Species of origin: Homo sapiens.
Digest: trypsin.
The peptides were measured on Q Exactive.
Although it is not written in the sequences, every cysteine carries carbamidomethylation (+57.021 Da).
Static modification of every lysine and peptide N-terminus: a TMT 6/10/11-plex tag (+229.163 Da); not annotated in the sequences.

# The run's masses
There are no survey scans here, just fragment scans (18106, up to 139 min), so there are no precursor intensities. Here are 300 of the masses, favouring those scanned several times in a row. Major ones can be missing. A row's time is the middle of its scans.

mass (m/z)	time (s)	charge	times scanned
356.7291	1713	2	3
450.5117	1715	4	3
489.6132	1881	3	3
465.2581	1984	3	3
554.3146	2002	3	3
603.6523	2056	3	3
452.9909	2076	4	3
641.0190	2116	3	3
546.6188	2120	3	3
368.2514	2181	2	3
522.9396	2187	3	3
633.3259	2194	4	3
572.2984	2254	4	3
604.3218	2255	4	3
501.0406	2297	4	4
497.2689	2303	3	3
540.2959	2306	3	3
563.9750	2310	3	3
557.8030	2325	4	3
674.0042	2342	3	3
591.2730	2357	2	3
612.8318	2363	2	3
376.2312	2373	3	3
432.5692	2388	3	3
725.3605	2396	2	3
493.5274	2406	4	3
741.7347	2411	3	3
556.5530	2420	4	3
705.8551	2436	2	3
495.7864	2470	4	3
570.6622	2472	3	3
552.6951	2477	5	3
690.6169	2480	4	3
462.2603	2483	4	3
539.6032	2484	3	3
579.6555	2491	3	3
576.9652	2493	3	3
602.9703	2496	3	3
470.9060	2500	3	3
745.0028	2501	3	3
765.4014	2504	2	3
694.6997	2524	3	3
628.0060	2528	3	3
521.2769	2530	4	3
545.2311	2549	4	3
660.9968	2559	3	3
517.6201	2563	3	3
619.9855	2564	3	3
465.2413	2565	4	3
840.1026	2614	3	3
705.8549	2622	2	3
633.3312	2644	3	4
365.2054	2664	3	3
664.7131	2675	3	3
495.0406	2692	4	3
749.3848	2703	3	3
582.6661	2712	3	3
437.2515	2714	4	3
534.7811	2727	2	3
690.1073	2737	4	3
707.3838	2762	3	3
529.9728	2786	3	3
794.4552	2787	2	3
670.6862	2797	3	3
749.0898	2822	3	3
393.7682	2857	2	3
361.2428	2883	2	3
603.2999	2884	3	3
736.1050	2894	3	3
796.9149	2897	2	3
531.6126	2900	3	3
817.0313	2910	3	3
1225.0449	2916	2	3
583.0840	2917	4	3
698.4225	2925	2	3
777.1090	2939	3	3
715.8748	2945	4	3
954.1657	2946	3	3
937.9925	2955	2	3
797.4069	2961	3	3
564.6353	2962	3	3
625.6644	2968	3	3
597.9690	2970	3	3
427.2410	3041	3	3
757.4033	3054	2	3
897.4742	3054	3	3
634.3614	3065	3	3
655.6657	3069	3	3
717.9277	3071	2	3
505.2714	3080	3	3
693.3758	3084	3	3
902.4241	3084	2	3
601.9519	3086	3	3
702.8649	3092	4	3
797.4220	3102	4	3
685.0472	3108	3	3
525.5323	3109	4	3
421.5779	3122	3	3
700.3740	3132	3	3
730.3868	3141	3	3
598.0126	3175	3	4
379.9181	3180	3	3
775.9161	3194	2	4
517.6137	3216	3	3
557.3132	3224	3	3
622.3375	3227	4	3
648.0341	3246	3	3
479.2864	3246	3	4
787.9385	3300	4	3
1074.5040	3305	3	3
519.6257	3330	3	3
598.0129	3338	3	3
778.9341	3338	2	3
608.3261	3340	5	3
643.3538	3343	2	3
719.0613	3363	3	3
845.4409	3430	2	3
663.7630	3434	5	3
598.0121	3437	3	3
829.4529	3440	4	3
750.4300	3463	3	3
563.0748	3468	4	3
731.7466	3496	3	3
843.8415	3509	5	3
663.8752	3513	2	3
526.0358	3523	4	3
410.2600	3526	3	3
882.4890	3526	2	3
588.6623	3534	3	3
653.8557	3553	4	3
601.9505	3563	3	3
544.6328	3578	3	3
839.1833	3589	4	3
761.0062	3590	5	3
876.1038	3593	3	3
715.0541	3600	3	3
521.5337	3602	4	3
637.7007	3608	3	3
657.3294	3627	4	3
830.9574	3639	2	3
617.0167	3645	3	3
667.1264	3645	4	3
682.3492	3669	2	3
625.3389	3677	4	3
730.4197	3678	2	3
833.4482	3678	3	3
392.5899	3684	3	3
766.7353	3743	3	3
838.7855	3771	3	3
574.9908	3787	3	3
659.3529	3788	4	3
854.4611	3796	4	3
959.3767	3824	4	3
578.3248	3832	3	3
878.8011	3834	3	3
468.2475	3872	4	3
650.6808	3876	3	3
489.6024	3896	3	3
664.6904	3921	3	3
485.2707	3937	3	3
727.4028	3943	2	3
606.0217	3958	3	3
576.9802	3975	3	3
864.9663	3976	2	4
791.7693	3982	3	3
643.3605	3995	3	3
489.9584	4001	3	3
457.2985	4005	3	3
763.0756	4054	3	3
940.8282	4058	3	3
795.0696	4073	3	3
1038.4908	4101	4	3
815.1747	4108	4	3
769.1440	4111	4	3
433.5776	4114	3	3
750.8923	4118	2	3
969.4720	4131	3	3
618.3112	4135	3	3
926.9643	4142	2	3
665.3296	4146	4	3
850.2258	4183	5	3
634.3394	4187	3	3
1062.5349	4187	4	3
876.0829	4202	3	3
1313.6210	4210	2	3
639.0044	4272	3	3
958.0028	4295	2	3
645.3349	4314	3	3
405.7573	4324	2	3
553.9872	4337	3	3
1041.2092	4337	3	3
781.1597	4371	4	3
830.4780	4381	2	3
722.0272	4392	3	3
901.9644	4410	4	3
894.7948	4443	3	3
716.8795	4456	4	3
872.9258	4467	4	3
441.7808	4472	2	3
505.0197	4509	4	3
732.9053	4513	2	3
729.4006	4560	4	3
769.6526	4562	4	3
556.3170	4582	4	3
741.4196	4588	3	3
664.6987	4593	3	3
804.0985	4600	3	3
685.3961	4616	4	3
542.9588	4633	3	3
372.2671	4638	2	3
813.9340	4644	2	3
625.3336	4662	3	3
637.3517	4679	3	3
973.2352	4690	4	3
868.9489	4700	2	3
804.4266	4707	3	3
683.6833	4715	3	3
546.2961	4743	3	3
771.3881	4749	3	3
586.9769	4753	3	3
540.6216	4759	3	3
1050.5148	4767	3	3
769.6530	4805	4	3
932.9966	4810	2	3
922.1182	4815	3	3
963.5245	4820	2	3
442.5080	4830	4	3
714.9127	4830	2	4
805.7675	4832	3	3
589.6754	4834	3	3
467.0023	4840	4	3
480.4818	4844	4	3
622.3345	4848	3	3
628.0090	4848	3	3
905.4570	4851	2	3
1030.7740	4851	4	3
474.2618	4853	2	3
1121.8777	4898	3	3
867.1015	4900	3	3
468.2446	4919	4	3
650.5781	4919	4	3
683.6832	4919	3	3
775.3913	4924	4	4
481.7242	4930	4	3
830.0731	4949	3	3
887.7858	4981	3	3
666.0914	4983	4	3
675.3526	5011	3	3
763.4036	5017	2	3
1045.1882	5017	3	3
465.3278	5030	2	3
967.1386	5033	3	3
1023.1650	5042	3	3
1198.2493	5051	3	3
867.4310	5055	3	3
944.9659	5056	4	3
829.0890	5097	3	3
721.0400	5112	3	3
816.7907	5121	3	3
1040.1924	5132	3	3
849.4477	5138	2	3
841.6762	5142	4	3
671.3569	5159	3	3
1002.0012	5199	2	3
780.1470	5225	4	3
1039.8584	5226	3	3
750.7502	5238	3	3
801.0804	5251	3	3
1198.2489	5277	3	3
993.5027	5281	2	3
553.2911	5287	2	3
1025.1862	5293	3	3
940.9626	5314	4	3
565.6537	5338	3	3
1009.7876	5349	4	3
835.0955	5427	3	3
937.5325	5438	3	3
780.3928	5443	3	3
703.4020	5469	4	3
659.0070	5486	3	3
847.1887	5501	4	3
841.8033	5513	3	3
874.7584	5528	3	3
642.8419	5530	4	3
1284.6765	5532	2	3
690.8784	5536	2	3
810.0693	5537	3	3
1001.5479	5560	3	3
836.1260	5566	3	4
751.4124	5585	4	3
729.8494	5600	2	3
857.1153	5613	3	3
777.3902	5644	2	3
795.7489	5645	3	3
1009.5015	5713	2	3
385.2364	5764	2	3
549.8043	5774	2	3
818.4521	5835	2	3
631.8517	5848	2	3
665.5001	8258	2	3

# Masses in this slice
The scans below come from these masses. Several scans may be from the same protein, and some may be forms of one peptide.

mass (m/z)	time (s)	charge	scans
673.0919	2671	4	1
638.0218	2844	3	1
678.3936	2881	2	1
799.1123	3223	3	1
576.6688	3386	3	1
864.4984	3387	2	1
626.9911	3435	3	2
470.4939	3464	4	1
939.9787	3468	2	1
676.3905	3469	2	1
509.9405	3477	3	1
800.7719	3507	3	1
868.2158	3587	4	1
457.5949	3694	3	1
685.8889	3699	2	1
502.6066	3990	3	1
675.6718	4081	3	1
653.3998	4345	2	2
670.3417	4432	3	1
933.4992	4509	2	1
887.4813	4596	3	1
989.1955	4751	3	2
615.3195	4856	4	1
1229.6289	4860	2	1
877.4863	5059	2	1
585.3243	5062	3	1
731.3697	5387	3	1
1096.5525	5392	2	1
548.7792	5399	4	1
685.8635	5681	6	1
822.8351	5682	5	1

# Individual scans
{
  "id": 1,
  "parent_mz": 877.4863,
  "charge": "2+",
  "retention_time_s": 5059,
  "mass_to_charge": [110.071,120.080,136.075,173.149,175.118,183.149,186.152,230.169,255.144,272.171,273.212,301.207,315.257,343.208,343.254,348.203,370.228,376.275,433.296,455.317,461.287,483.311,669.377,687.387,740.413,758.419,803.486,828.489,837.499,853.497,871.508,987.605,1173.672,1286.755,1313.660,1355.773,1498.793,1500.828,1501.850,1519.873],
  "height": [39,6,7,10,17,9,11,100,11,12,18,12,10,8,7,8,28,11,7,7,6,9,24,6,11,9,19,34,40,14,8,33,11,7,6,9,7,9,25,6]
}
What each peak is: 175.118 y1 | 272.171 y2 | 343.208 y3 | 803.486 y7 | 987.605 y9 | 1173.672 y11 | 1286.755 y12 | 301.207 b1 | 255.144 y2-NH3 | 1355.773 y13-H3PO4 | 370.228 b2-H3PO4 | 483.311 b3-H3PO4 | 669.377 b5-H3PO4 | 740.413 b6-H3PO4 | 853.497 b7-H3PO4 | 273.212 a1 | 828.489 parent-H3PO4 2+ | 348.203 internal PLH | 461.287 internal LPLH | 110.071 immonium H | 230.169 whole tag
First choice: AS[Phospho]LADALPLHIAPR, probability 0.99

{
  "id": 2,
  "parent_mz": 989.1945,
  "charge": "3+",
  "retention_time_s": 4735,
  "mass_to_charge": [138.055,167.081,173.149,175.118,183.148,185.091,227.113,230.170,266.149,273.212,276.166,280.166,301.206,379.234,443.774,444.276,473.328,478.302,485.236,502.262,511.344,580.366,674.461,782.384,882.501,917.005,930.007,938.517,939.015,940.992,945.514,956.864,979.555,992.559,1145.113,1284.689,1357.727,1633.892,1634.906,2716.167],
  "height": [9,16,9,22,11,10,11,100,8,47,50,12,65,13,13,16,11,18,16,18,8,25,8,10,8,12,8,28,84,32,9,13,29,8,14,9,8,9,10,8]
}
What each peak is: none made
First choice: not identified

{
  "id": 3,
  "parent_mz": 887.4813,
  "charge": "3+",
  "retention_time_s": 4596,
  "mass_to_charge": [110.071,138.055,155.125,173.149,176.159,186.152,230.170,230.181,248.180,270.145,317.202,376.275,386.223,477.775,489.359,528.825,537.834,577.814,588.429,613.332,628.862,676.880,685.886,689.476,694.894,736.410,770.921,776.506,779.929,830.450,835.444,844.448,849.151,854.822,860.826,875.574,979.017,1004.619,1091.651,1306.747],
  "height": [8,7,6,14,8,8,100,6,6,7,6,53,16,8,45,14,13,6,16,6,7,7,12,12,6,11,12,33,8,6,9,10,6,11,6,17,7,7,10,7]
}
What each peak is: 376.275 y1 | 489.359 y2 | 588.429 y3 | 689.476 y4 | 776.506 y5 | 875.574 y6 | 1004.619 y7 | 1091.651 y8 | 1306.747 y10 | 317.202 b1 | 477.775 b4 2+ | 577.814 b6 2+ | 613.332 b7 2+ | 386.223 b2-H3PO4 | 528.825 b6-H3PO4 2+ | 628.862 b8-H3PO4 2+ | 685.886 b9-H3PO4 2+ | 736.410 b10-H3PO4 2+ | 779.929 b11-H3PO4 2+ | 844.448 b12-H3PO4 2+ | 854.822 parent-H3PO4 3+ | 230.170 whole tag
First choice: SS[Phospho]LKAEAENTSEVSTVLK, probability 0.90; else S[Phospho]SLKAEAENTSEVSTVLK, probability 0.10
Too few site-determining ions to place the modification firmly.

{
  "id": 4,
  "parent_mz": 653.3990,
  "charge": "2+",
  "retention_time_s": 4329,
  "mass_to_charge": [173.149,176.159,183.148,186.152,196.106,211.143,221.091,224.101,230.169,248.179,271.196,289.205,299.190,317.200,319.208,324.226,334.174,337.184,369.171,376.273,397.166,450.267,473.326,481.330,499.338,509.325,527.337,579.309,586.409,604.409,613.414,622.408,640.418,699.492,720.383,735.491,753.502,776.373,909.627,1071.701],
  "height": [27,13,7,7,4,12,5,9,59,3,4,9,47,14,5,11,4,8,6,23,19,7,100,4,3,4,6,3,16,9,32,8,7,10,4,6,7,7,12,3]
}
What each peak is: 376.273 y1 | 473.326 y2 | 586.409 y3 | 699.492 y4 | 909.627 y6 | 397.166 b1 | 720.383 b4 | 509.325 b3-H3PO4 | 622.408 b4-H3PO4 | 735.491 b5-H3PO4 | 369.171 a1 | 579.309 a3 | 604.409 parent-H3PO4 2+ | 183.148 internal PI-CO | 211.143 internal PI | 324.226 internal PIL | 230.169 whole tag
First choice: S[Phospho]PILLPK, probability 0.99

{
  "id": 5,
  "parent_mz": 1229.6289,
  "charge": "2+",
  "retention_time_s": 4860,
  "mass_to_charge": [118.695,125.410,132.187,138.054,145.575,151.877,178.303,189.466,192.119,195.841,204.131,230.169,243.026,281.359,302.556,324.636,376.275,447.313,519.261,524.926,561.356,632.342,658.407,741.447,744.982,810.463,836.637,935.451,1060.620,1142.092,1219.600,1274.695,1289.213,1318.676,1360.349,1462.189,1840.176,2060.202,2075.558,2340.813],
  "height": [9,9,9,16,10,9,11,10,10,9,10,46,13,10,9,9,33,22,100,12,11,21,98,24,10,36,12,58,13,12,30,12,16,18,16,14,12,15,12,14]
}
What each peak is: 376.275 y1 | 447.313 y2 | 561.356 y3 | 658.407 y4 | 519.261 b3 | 632.342 b4 | 935.451 b7 | 1219.600 b10 | 1318.676 b11 | 741.447 y5-H3PO4 | 230.169 whole tag
First choice: SSDITSDLGNVLTST[Phospho]PNAK, probability 0.90

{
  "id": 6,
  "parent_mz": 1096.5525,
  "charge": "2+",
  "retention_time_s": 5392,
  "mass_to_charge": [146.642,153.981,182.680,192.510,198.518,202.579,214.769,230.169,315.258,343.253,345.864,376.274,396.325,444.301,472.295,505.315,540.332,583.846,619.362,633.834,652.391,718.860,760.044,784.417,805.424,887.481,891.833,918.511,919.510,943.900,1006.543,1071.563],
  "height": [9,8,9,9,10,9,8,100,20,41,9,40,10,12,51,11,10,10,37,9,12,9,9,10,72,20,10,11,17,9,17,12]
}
What each peak is: 376.274 y1 | 505.315 y2 | 343.253 b1 | 472.295 b2 | 619.362 b3 | 805.424 b5 | 918.511 b6 | 315.258 a1 | 444.301 a2 | 230.169 whole tag
First choice: IEFADLS[Phospho]PSPSSFEK, probability 0.65; else IEFADLSPSPSS[Phospho]FEK, probability 0.15; else IEFADLSPS[Phospho]PSSFEK, probability 0.10; else IEFADLSPSPS[Phospho]SFEK, probability 0.05
Too few site-determining ions to place the modification firmly.

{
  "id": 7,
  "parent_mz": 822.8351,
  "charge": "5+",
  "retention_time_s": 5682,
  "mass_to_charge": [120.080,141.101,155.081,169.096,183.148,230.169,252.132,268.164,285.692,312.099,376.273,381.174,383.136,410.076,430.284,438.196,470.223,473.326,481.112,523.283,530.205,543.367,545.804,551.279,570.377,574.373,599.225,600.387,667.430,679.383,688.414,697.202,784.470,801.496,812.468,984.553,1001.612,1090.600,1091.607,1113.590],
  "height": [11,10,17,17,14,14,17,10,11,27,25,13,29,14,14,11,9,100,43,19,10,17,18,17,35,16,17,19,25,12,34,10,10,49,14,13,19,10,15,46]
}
What each peak is: 376.273 y1 | 473.326 y2 | 570.377 y3 | 285.692 y3 2+ | 667.430 y4 | 430.284 b2 | 543.367 b3 | 600.387 b4 | 812.468 b6 | 984.553 b8 | 1113.590 b9 | 1090.600 y9-H3PO4 | 545.804 y9-H3PO4 2+ | 679.383 y12-H3PO4 2+ | 784.470 a6 | 141.101 internal PA-CO | 155.081 internal GP | 169.096 internal PA | 268.164 internal LGP | 381.174 internal APPD | 438.196 internal PPDAG | 470.223 internal PATAE | 551.279 internal PPDAGL | 230.169 whole tag
First choice: TVLGPDTAEPATAEAAVAPPDAGLPLPGLPAEGS[Phospho]PPPK, probability 0.90

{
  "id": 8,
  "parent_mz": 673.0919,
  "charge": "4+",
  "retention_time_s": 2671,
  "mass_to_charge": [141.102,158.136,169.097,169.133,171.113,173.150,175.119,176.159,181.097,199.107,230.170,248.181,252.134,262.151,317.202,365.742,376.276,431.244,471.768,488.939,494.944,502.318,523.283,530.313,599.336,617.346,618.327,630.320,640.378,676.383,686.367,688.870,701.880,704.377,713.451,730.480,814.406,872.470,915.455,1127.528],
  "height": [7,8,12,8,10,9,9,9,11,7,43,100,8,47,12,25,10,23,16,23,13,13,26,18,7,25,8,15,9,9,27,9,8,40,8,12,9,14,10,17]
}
What each peak is: 376.276 y1 | 730.480 y4 | 365.742 y4 2+ | 317.202 b1 | 431.244 b2 | 530.313 b3 | 617.346 b4 | 704.377 b5 | 872.470 b7 | 713.451 y4-NH3 | 599.336 b4-H2O | 686.367 b5-H2O | 502.318 a3 | 676.383 a5 | 230.170 whole tag
First choice: SNVSSPAT[Phospho]PTASSSSSTTPTRK, probability 0.20; else SNVSSPATPTASSSSSTT[Phospho]PTRK, probability 0.10; else SNVSSPATPTASS[Phospho]SSSTTPTRK, probability 0.10; else SNVSSPATPTAS[Phospho]SSSSTTPTRK, probability 0.10
Too few site-determining ions to place the modification firmly.

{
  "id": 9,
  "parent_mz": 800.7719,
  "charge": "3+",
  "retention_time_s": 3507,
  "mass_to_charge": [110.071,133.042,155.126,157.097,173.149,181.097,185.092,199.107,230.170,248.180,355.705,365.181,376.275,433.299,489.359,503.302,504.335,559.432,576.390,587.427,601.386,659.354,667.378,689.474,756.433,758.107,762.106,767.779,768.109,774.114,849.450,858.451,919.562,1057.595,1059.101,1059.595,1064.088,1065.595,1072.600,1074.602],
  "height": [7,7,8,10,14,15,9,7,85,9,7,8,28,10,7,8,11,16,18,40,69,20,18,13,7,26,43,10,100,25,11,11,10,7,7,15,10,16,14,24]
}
What each peak is: 376.275 y1 | 489.359 y2 | 576.390 y3 | 689.474 y4 | 919.562 y6 | 667.378 y9 2+ | 587.427 b1 | 858.451 y13-H3PO4 2+ | 559.432 a1 | 768.109 parent-H3PO4 3+ | 230.170 whole tag
First choice: KPS[Phospho]SEERETEISLK, probability 0.50; else KPSS[Phospho]EERETEISLK, probability 0.45
Too few site-determining ions to place the modification firmly.

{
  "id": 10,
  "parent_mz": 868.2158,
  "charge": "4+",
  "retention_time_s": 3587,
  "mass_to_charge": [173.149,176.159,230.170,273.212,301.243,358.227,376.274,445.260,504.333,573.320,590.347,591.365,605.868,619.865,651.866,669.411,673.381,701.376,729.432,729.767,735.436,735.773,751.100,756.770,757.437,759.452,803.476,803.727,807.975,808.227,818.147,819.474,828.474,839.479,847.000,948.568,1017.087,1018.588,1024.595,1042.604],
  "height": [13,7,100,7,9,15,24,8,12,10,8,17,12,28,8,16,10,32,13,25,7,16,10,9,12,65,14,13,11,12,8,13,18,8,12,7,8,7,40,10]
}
What each peak is: 376.274 y1 | 504.333 y2 | 591.365 y3 | 759.452 y5 | 358.227 b1 | 445.260 b2 | 573.320 b3 | 701.376 b4 | 651.866 b7 2+ | 828.474 y6-H3PO4 | 1024.595 y8-H3PO4 | 847.000 y12-H3PO4 2+ | 673.381 a4 | 669.411 internal PVKD | 230.170 whole tag
First choice: QSQQPM[Oxidation]KPIS[Phospho]PVKDPVS[Phospho]PASQK, probability 0.99

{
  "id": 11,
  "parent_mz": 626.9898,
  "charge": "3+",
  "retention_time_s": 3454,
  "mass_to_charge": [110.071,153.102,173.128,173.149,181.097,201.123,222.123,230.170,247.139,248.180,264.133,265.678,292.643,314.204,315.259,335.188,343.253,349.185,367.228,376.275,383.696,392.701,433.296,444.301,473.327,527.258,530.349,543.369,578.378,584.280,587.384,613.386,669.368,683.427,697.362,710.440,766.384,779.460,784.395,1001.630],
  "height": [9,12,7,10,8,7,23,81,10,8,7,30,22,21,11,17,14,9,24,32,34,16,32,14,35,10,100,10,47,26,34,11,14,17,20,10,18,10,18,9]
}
What each peak is: 376.275 y1 | 433.296 y2 | 530.349 y3 | 265.678 y3 2+ | 314.204 y4 2+ | 367.228 b1 | 527.258 b2 | 264.133 b2 2+ | 584.280 b3 | 292.643 b3 2+ | 697.362 b4 | 349.185 b4 2+ | 784.395 b5 | 392.701 b5 2+ | 710.440 y5-H3PO4 | 766.384 b5-H2O | 383.696 b5-H2O 2+ | 669.368 a4 | 173.128 internal LS-CO | 201.123 internal LS | 110.071 immonium H | 230.170 whole tag
First choice: HCGLSLSST[Phospho]PPGK, probability 0.75; else HCGLSLS[Phospho]STPPGK, probability 0.10; else HCGLSLSS[Phospho]TPPGK, probability 0.10
Too few site-determining ions to place the modification firmly.

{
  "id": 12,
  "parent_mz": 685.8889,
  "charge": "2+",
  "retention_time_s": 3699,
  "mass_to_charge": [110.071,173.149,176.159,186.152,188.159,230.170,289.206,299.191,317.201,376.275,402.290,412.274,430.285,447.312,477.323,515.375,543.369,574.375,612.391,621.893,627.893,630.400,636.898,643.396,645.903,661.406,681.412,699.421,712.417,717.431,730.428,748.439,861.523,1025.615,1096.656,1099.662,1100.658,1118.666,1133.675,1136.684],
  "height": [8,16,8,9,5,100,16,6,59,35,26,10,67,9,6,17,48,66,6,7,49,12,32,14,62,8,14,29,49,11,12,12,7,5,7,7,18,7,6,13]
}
What each peak is: 376.275 y1 | 477.323 y2 | 574.375 y3 | 317.201 b1 | 430.285 b2 | 543.369 b3 | 630.400 b4 | 643.396 y4-H3PO4 | 730.428 y5-H3PO4 | 412.274 b2-H2O | 612.391 b4-H2O | 699.421 b5-H3PO4 | 289.206 a1 | 402.290 a2 | 515.375 a3 | 636.898 parent-H3PO4 2+ | 230.170 whole tag
First choice: SLLSS[Phospho]PTK, probability 0.95

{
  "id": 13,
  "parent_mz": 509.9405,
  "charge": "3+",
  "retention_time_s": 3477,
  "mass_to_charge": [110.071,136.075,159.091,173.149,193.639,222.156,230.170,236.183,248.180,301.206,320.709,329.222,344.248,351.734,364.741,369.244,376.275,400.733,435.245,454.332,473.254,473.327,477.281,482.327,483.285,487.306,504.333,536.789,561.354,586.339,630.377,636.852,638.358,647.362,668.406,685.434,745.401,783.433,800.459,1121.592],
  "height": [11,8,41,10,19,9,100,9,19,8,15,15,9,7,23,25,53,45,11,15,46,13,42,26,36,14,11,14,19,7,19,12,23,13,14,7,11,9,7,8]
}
What each peak is: 376.275 y1 | 504.333 y2 | 561.354 y3 | 193.639 b1 2+ | 685.434 b3 | 800.459 b4 | 400.733 b4 2+ | 487.306 y2-NH3 | 630.377 y4-H3PO4 | 745.401 y5-H3PO4 | 482.327 b2-NH3 | 668.406 b3-NH3 | 783.433 b4-NH3 | 435.245 b5-H3PO4 2+ | 477.281 parent-H3PO4 3+ | 159.091 immonium W | 230.170 whole tag
First choice: RLWDS[Phospho]GQK, probability 0.99

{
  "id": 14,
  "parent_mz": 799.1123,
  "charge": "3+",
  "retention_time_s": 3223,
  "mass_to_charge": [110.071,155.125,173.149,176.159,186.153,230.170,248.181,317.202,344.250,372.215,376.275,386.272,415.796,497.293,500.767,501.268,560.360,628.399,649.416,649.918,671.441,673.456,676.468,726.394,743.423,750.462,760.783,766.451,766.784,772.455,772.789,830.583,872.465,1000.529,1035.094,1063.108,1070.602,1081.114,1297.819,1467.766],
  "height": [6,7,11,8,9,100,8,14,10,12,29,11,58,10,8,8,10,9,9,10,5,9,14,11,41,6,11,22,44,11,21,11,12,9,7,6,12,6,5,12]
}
What each peak is: 376.275 y1 | 830.583 y3 | 415.796 y3 2+ | 386.272 b1 | 628.399 b3 | 743.423 b4 | 372.215 b4 2+ | 872.465 b5 | 1000.529 b6 | 500.767 b6 2+ | 1297.819 y8-H3PO4 | 649.416 y8-H3PO4 2+ | 726.394 b4-NH3 | 1467.766 b11-H3PO4 | 766.451 parent-H3PO4 3+ | 230.170 whole tag | 501.268 b6 2+ iso1 | 649.918 y8-H3PO4 2+ iso1 | 766.784 parent-H3PO4 3+ iso1
First choice: RLEDEQPSTLS[Phospho]PKK, probability 0.80; else RLEDEQPS[Phospho]TLSPKK, probability 0.10; else RLEDEQPST[Phospho]LSPKK, probability 0.05
Too few site-determining ions to place the modification firmly.

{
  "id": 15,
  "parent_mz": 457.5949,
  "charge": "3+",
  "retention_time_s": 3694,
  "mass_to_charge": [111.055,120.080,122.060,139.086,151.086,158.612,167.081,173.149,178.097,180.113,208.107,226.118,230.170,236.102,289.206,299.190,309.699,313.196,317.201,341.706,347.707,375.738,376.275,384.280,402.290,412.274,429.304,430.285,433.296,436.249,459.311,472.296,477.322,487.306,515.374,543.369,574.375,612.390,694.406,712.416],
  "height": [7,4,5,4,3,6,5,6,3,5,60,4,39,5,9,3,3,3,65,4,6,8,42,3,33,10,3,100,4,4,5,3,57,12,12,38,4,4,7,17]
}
The same neutral mass as scan 12, in a different charge state and at about the same time. Shared peaks include that scan's b1, b2, b3, y1, y2 and y3.
What each peak is: 376.275 y1 | 477.322 y2 | 574.375 y3 | 317.201 b1 | 430.285 b2 | 543.369 b3 | 459.311 y2-H2O | 412.274 b2-H2O | 612.390 b4-H2O | 289.206 a1 | 402.290 a2 | 515.374 a3 | 230.170 whole tag
First choice: SLLSS[Phospho]PTK, probability 0.80; else SLLS[Phospho]SPTK, probability 0.20
Too few site-determining ions to place the modification firmly.

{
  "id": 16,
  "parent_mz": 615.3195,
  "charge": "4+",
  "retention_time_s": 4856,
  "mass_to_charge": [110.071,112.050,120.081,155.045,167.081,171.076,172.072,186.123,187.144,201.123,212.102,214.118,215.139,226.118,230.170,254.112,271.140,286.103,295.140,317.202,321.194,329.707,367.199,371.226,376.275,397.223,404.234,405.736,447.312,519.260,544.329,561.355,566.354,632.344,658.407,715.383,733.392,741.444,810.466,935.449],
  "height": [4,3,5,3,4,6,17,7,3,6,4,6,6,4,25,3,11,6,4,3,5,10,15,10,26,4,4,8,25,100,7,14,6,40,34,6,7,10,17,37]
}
Same neutral mass as scan 5, in a different charge state and at about the same time. Shared peaks include scan 5's b3, b4, b7, y1, y2, y3 and y4.
What each peak is: 376.275 y1 | 447.312 y2 | 561.355 y3 | 658.407 y4 | 329.707 y4 2+ | 317.202 b1 | 404.234 b2 | 519.260 b3 | 632.344 b4 | 733.392 b5 | 935.449 b7 | 544.329 y3-NH3 | 321.194 y4-NH3 2+ | 741.444 y5-H3PO4 | 371.226 y5-H3PO4 2+ | 715.383 b5-H2O | 172.072 internal GN | 186.123 internal NV-CO | 187.144 internal IT-CO | 212.102 internal PN | 214.118 internal NV | 215.139 internal IT | 271.140 internal GNV | 230.170 whole tag
First choice: SSDITSDLGNVLTST[Phospho]PNAK, probability 0.95

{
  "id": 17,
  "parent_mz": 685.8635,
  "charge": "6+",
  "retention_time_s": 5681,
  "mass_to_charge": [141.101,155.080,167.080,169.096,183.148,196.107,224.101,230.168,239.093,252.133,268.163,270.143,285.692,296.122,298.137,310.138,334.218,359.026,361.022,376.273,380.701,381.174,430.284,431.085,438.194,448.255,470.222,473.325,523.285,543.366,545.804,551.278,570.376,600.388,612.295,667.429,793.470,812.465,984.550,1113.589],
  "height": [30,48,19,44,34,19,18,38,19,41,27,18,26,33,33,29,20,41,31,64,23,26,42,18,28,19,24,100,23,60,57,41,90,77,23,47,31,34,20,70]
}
Same neutral mass as scan 7, in a different charge state and at about the same time. Recurring here: that scan's b6, b8, b9, y1, y2, y3, y3 2+ and y4.
What each peak is: 376.273 y1 | 473.325 y2 | 570.376 y3 | 285.692 y3 2+ | 667.429 y4 | 334.218 y4 2+ | 430.284 b2 | 543.366 b3 | 600.388 b4 | 812.465 b6 | 984.550 b8 | 1113.589 b9 | 793.470 y6-H3PO4 | 545.804 y9-H3PO4 2+ | 141.101 internal PA-CO | 155.080 internal GP | 169.096 internal PA | 252.133 internal PAT-H2O | 268.163 internal LGP | 270.143 internal PAT | 298.137 internal AEP | 310.138 internal PPD | 381.174 internal APPD | 438.194 internal PPDAG | 470.222 internal PATAE | 551.278 internal PPDAGL | 230.168 whole tag
First choice: TVLGPDTAEPATAEAAVAPPDAGLPLPGLPAEGS[Phospho]PPPK, probability 0.90

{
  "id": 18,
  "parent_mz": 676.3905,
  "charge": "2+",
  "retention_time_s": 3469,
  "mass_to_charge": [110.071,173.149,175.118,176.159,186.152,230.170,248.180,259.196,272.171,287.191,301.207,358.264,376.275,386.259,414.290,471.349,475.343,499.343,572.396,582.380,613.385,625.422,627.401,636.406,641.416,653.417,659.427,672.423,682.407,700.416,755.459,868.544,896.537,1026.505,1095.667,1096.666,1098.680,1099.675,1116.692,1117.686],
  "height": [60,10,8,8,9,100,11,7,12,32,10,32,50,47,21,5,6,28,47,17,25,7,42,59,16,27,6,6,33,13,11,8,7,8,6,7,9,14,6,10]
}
What each peak is: 376.275 y1 | 475.343 y2 | 572.396 y3 | 287.191 b1 | 386.259 b2 | 499.343 b3 | 613.385 b4 | 641.416 y4-H3PO4 | 755.459 y5-H3PO4 | 868.544 y6-H3PO4 | 682.407 b5-H3PO4 | 259.196 a1 | 358.264 a2 | 471.349 a3 | 627.401 parent-H3PO4 2+ | 230.170 whole tag
First choice: GVLNS[Phospho]PVK, probability 0.99

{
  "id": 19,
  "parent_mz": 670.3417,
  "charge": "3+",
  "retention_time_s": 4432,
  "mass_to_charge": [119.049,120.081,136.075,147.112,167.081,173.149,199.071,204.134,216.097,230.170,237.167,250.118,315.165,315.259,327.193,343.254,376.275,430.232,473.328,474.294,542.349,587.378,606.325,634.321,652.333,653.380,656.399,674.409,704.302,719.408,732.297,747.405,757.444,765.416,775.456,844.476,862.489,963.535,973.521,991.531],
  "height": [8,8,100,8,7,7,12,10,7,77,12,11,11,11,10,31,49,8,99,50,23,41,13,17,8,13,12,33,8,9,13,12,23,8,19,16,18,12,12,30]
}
What each peak is: 376.275 y1 | 473.328 y2 | 237.167 y2 2+ | 343.254 b1 | 474.294 b2 | 587.378 b3 | 674.409 b4 | 775.456 b5 | 862.489 b6 | 991.531 b7 | 542.349 y3-H3PO4 | 656.399 b4-H2O | 757.444 b5-H2O | 844.476 b6-H2O | 973.521 b7-H2O | 315.259 a1 | 963.535 a7 | 216.097 internal SQ | 136.075 immonium Y | 230.170 whole tag
First choice: LMLSTSEYSQS[Phospho]PK, probability 0.95

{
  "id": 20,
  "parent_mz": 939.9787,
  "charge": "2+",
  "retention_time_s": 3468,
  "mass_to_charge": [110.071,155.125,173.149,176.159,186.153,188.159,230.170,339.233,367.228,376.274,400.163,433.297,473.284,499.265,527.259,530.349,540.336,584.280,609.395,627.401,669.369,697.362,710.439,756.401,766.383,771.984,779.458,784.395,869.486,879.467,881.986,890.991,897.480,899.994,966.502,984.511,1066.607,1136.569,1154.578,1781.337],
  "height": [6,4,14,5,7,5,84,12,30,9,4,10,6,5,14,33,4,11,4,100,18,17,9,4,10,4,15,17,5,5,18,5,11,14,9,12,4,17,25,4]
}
What each peak is: 376.274 y1 | 433.297 y2 | 530.349 y3 | 627.401 y4 | 367.228 b1 | 527.259 b2 | 584.280 b3 | 697.362 b4 | 784.395 b5 | 897.480 b6 | 984.511 b7 | 609.395 y4-H2O | 710.439 y5-H3PO4 | 766.383 b5-H2O | 879.467 b6-H2O | 966.502 b7-H2O | 1154.578 b9-H3PO4 | 339.233 a1 | 499.265 a2 | 669.369 a4 | 756.401 a5 | 869.486 a6 | 890.991 parent-H3PO4 2+ | 110.071 immonium H | 230.170 whole tag
First choice: HCGLSLSST[Phospho]PPGK, probability 0.95

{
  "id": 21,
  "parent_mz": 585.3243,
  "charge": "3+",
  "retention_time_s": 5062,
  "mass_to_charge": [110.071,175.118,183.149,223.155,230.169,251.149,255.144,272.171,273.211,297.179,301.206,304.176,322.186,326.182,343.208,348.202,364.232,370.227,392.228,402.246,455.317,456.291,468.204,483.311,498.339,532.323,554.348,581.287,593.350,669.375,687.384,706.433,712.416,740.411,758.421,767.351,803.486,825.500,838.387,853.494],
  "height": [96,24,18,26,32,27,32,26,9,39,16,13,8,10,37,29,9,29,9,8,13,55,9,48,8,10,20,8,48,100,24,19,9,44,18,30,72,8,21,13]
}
The same neutral mass as scan 1, at another charge and at about the same time. Shared peaks include scan 1's b1, y1, y2, y3 and y7.
What each peak is: 175.118 y1 | 272.171 y2 | 343.208 y3 | 456.291 y4 | 593.350 y5 | 297.179 y5 2+ | 706.433 y6 | 803.486 y7 | 402.246 y7 2+ | 301.206 b1 | 468.204 b2 | 581.287 b3 | 767.351 b5 | 838.387 b6 | 255.144 y2-NH3 | 326.182 y3-NH3 | 370.227 b2-H3PO4 | 483.311 b3-H3PO4 | 554.348 b4-H3PO4 | 669.375 b5-H3PO4 | 740.411 b6-H3PO4 | 853.494 b7-H3PO4 | 273.211 a1 | 223.155 internal LH-CO | 251.149 internal LH | 322.186 internal HIA | 348.202 internal PLH | 364.232 internal LHI | 532.323 internal PLHIA | 110.071 immonium H | 230.169 whole tag
First choice: AS[Phospho]LADALPLHIAPR, probability 0.99

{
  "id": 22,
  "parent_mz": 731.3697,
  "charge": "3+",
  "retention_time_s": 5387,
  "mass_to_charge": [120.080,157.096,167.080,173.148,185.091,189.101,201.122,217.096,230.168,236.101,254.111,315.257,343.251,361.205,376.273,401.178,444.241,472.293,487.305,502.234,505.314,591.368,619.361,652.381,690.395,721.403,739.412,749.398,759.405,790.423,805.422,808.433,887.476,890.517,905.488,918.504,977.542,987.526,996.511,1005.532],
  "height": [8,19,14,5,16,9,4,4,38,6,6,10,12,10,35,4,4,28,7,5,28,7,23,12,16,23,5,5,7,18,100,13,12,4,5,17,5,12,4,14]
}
What each peak is: 376.273 y1 | 505.314 y2 | 652.381 y3 | 739.412 y4 | 502.234 y6 2+ | 343.251 b1 | 472.293 b2 | 619.361 b3 | 690.395 b4 | 805.422 b5 | 918.504 b6 | 1005.532 b7 | 487.305 y2-H2O | 721.403 y4-H2O | 361.205 y4-H2O 2+ | 808.433 y5-H3PO4 | 905.488 y6-H3PO4 | 987.526 b7-H2O | 315.257 a1 | 591.368 a3 | 977.542 a7 | 157.096 internal SP-CO | 167.080 internal SP-H2O | 185.091 internal SP | 201.122 internal LS | 120.080 immonium F | 230.168 whole tag
First choice: IEFADLSPSPS[Phospho]SFEK, probability 0.60; else IEFADLSPSPSS[Phospho]FEK, probability 0.35
Too few site-determining ions to place the modification firmly.

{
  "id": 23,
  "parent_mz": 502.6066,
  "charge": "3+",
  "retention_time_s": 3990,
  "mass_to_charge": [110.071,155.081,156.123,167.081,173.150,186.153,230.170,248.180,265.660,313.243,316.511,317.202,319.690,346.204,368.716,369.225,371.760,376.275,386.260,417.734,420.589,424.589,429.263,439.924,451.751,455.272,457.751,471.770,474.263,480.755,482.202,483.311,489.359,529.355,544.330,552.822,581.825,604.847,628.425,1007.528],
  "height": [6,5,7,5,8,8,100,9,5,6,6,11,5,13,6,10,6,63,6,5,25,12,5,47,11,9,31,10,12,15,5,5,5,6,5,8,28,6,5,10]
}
What each peak is: none made
First choice: no peptide assigned

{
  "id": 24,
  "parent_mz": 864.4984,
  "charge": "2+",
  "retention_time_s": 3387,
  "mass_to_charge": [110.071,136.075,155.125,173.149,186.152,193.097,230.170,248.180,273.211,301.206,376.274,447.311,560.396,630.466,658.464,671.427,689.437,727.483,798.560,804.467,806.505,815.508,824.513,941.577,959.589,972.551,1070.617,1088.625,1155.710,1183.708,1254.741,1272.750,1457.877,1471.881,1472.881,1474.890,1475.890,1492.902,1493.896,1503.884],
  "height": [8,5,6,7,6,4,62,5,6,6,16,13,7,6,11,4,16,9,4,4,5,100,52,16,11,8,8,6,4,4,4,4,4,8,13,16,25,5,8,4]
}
What each peak is: 376.274 y1 | 447.311 y2 | 560.396 y3 | 689.437 y4 | 804.467 y5 | 301.206 b1 | 658.464 b2 | 671.427 y4-H2O | 972.551 y7-H3PO4 | 727.483 b3-H3PO4 | 941.577 b5-H3PO4 | 1070.617 b6-H3PO4 | 1183.708 b7-H3PO4 | 1254.741 b8-H3PO4 | 273.211 a1 | 630.466 a2 | 815.508 parent-H3PO4 2+ | 230.170 whole tag
First choice: AKS[Phospho]VDEIAK, probability 0.99

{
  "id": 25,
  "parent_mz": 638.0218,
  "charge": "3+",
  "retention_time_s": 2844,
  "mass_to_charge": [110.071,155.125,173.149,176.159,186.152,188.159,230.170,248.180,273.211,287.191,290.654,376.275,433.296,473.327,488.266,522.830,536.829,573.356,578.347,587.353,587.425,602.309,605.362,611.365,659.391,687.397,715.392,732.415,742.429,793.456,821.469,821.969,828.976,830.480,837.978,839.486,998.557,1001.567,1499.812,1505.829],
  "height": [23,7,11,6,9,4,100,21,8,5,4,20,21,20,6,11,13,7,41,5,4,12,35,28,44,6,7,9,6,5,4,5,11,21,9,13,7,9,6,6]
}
What each peak is: 376.275 y1 | 433.296 y2 | 659.391 y4 | 287.191 b1 | 488.266 b3 | 602.309 b4 | 715.392 b5 | 536.829 b6 2+ | 742.429 y5-H3PO4 | 578.347 b7-H3PO4 2+ | 687.397 a5 | 605.362 parent-H3PO4 3+ | 230.170 whole tag
First choice: GSNNLKT[Phospho]PEGK, probability 0.99

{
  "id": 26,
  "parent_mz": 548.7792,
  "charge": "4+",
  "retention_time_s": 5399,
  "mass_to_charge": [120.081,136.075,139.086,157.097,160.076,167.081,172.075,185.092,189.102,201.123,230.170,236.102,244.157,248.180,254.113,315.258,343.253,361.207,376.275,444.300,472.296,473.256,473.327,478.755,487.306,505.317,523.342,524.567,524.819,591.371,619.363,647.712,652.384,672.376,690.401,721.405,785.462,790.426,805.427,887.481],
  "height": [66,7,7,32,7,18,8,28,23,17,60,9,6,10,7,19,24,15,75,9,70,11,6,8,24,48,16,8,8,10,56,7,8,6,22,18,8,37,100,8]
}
What each peak is: 376.275 y1 | 505.317 y2 | 652.384 y3 | 343.253 b1 | 472.296 b2 | 619.363 b3 | 690.401 b4 | 805.427 b5 | 487.306 y2-H2O | 244.157 y2-H2O 2+ | 721.405 y4-H3PO4 | 361.207 y4-H3PO4 2+ | 315.258 a1 | 444.300 a2 | 591.371 a3 | 157.097 internal SP-CO | 167.081 internal SP-H2O | 185.092 internal SP | 201.123 internal LS | 120.081 immonium F | 230.170 whole tag
First choice: IEFADLSPSPSS[Phospho]FEK, probability 0.80; else IEFADLS[Phospho]PSPSSFEK, probability 0.10
Too few site-determining ions to place the modification firmly.

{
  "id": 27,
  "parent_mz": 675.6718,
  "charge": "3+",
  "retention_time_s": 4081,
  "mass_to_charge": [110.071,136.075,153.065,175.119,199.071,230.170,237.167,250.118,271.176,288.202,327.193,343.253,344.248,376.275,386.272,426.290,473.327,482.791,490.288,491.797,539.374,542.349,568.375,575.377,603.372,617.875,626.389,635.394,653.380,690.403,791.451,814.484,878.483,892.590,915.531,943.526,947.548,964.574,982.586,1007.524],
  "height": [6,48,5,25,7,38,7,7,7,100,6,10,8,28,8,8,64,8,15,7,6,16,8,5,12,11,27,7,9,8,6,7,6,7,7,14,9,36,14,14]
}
Compared with scan 19, this peptide measures about 15.99 Da heavier. Shared peaks include that scan's b1, y1, y2 and y2 2+. Moved by the same mass: scan 19's b2 to 490.288, b3 to 603.372, b4 to 690.403, b5 to 791.451, b6 to 878.483.
What each peak is: 376.275 y1 | 473.327 y2 | 237.167 y2 2+ | 343.253 b1 | 490.288 b2 | 603.372 b3 | 690.403 b4 | 791.451 b5 | 878.483 b6 | 1007.524 b7 | 542.349 y3-H3PO4 | 426.290 b2-CH4SO | 539.374 b3-CH4SO | 814.484 b6-CH4SO | 943.526 b7-CH4SO | 575.377 a3 | 136.075 immonium Y | 230.170 whole tag
First choice: LM[Oxidation]LSTSEYSQS[Phospho]PK, probability 0.95

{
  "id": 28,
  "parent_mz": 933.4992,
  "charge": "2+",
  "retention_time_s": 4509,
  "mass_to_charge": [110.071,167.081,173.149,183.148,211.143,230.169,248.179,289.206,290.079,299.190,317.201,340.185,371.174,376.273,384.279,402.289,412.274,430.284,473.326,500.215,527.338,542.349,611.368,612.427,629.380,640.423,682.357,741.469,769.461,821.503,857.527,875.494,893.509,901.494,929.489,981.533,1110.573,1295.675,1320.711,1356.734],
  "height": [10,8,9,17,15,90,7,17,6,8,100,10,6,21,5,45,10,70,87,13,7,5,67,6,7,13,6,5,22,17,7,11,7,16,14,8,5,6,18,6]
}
What each peak is: 376.273 y1 | 473.326 y2 | 317.201 b1 | 430.284 b2 | 527.338 b3 | 640.423 b4 | 769.461 b5 | 929.489 b6 | 542.349 y3-H3PO4 | 629.380 y4-H3PO4 | 412.274 b2-H2O | 1295.675 b10-H3PO4 | 289.206 a1 | 402.289 a2 | 612.427 a4 | 741.469 a5 | 901.494 a6 | 183.148 internal IP-CO | 211.143 internal IP | 290.079 internal EC | 340.185 internal PLE | 371.174 internal CPL | 500.215 internal PLEC | 230.169 whole tag
First choice: SIPLECPLSS[Phospho]PK, probability 0.95; else SIPLECPLS[Phospho]SPK, probability 0.05
Too few site-determining ions to place the modification firmly.

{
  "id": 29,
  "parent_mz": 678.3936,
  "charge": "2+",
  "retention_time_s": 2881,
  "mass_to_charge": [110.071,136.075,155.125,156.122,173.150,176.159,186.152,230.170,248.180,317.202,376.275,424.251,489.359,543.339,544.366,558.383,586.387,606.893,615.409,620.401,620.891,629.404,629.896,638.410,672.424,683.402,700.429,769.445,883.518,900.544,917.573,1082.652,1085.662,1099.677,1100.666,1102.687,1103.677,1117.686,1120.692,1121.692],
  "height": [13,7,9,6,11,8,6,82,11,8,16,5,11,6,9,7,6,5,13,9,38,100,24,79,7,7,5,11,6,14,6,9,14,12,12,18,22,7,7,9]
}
What each peak is: 376.275 y1 | 489.359 y2 | 317.202 b1 | 586.387 b3 | 700.429 b4 | 672.424 y4-H3PO4 | 683.402 b4-NH3 | 769.445 b5-H3PO4 | 629.404 parent-H3PO4 2+ | 230.170 whole tag
First choice: SLRNS[Phospho]LK, probability 0.99

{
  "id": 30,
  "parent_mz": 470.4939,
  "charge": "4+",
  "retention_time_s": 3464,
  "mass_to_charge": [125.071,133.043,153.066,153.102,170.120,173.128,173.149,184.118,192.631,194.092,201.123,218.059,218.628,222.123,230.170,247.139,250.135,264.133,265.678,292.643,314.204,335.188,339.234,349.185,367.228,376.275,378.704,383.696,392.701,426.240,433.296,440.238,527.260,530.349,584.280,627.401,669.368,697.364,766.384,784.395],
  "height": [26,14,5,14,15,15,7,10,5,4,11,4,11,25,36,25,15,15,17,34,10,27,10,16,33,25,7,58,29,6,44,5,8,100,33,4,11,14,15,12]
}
Same neutral mass as scan 20, in a different charge state and at about the same time. Recurring here: scan 20's b2, b3, b4, b5, y1, y2, y3 and y4.
What each peak is: 376.275 y1 | 433.296 y2 | 530.349 y3 | 265.678 y3 2+ | 627.401 y4 | 314.204 y4 2+ | 367.228 b1 | 184.118 b1 2+ | 527.260 b2 | 264.133 b2 2+ | 584.280 b3 | 292.643 b3 2+ | 697.364 b4 | 349.185 b4 2+ | 784.395 b5 | 392.701 b5 2+ | 766.384 b5-H2O | 383.696 b5-H2O 2+ | 440.238 b6-H2O 2+ | 339.234 a1 | 669.368 a4 | 173.128 internal LS-CO | 201.123 internal LS | 218.059 internal CG | 133.043 immonium C(cam) | 230.170 whole tag
First choice: HCGLSLSST[Phospho]PPGK, probability 0.55; else HCGLSLS[Phospho]STPPGK, probability 0.20; else HCGLSLSS[Phospho]TPPGK, probability 0.15; else HCGLS[Phospho]LSSTPPGK, probability 0.10
Too few site-determining ions to place the modification firmly.

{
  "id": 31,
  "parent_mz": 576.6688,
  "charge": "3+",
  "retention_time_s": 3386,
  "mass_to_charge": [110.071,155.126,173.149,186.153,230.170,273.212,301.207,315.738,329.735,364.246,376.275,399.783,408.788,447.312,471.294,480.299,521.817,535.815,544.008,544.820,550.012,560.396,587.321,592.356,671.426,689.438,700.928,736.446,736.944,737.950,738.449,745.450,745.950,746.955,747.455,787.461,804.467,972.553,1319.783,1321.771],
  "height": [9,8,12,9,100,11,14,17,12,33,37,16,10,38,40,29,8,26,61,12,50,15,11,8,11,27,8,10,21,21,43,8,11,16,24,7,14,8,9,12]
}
The same neutral mass as scan 24, in a different charge state and at about the same time. Shared peaks include that scan's b1, y1, y2, y3, y4 and y5.
What each peak is: 376.275 y1 | 447.312 y2 | 560.396 y3 | 689.438 y4 | 804.467 y5 | 301.207 b1 | 329.735 b2 2+ | 671.426 y4-H2O | 972.553 y7-H3PO4 | 364.246 b3-H3PO4 2+ | 471.294 b5-H3PO4 2+ | 535.815 b6-H3PO4 2+ | 592.356 b7-H3PO4 2+ | 273.212 a1 | 544.008 parent-H3PO4 3+ | 230.170 whole tag
First choice: AKS[Phospho]VDEIAK, probability 0.99

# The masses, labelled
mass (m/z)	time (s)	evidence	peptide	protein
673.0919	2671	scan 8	SNVSSPAT[Phospho]PTASSSSSTTPTRK (only a guess)	TP53BP1, if the peptide is right
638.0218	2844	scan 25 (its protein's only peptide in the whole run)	GSNNLKT[Phospho]PEGK	ELOA (rests on one peptide)
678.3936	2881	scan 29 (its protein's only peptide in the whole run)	SLRNS[Phospho]LK	ABCC2 (rests on one peptide)
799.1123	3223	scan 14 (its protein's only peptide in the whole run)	RLEDEQPSTLS[Phospho]PKK (site uncertain)	KCNMA1 (rests on one peptide)
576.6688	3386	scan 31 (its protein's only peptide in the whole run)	AKS[Phospho]VDEIAK	FAM83G (rests on one peptide)
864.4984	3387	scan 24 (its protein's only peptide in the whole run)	AKS[Phospho]VDEIAK	FAM83G (rests on one peptide)
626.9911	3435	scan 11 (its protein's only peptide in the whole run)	HCGLSLSST[Phospho]PPGK (site uncertain)	CENPU (rests on one peptide)
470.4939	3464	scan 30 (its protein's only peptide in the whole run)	HCGLSLSST[Phospho]PPGK (site uncertain)	CENPU (rests on one peptide)
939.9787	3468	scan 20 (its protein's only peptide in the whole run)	HCGLSLSST[Phospho]PPGK	CENPU (rests on one peptide)
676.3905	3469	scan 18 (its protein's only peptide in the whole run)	GVLNS[Phospho]PVK	SEC24C (rests on one peptide)
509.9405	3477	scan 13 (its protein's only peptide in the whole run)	RLWDS[Phospho]GQK	NACC1 (rests on one peptide)
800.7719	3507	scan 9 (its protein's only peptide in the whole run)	KPS[Phospho]SEERETEISLK (site uncertain)	PSIP1 (rests on one peptide)
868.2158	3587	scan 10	QSQQPM[Oxidation]KPIS[Phospho]PVKDPVS[Phospho]PASQK	TP53BP1
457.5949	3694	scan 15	SLLSS[Phospho]PTK (site uncertain)	AKAP1
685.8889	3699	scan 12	SLLSS[Phospho]PTK	AKAP1
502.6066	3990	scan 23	unknown	-
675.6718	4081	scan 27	LM[Oxidation]LSTSEYSQS[Phospho]PK	TP53BP1
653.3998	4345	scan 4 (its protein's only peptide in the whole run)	S[Phospho]PILLPK	BICD2 (rests on one peptide)
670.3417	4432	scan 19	LMLSTSEYSQS[Phospho]PK	TP53BP1
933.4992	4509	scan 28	SIPLECPLSS[Phospho]PK (site uncertain)	AKAP1
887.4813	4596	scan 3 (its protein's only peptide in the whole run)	SS[Phospho]LKAEAENTSEVSTVLK (site uncertain)	PKN1 (rests on one peptide)
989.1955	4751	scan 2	unknown	-
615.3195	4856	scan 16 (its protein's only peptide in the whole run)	SSDITSDLGNVLTST[Phospho]PNAK	ACBD5 (or a close relative) (rests on one peptide)
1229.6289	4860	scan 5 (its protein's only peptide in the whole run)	SSDITSDLGNVLTST[Phospho]PNAK	ACBD5 (or a close relative) (rests on one peptide)
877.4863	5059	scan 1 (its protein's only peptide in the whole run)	AS[Phospho]LADALPLHIAPR	ZNRF1 (rests on one peptide)
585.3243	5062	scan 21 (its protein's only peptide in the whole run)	AS[Phospho]LADALPLHIAPR	ZNRF1 (rests on one peptide)
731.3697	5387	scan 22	IEFADLSPSPS[Phospho]SFEK (site uncertain)	FGD6
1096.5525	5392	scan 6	IEFADLS[Phospho]PSPSSFEK (site uncertain)	FGD6
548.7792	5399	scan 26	IEFADLSPSPSS[Phospho]FEK (site uncertain)	FGD6
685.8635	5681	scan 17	TVLGPDTAEPATAEAAVAPPDAGLPLPGLPAEGS[Phospho]PPPK	AKAP1
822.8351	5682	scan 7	TVLGPDTAEPATAEAAVAPPDAGLPLPGLPAEGS[Phospho]PPPK	AKAP1

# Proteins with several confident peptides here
- Scans 7, 12, 15, 17 and 28: 3 peptides of A-kinase anchor protein 1, mitochondrial (AKAP1, Q92667). These scans cover residues 142-153, 396-433 and 441-448 of its 903 residues.
- Scans 10, 19 and 27: 2 peptides of TP53-binding protein 1 (TP53BP1, Q12888). These scans cover residues 515-527 and 1085-1106 of its 1972 residues. Scan 8 may belong here too.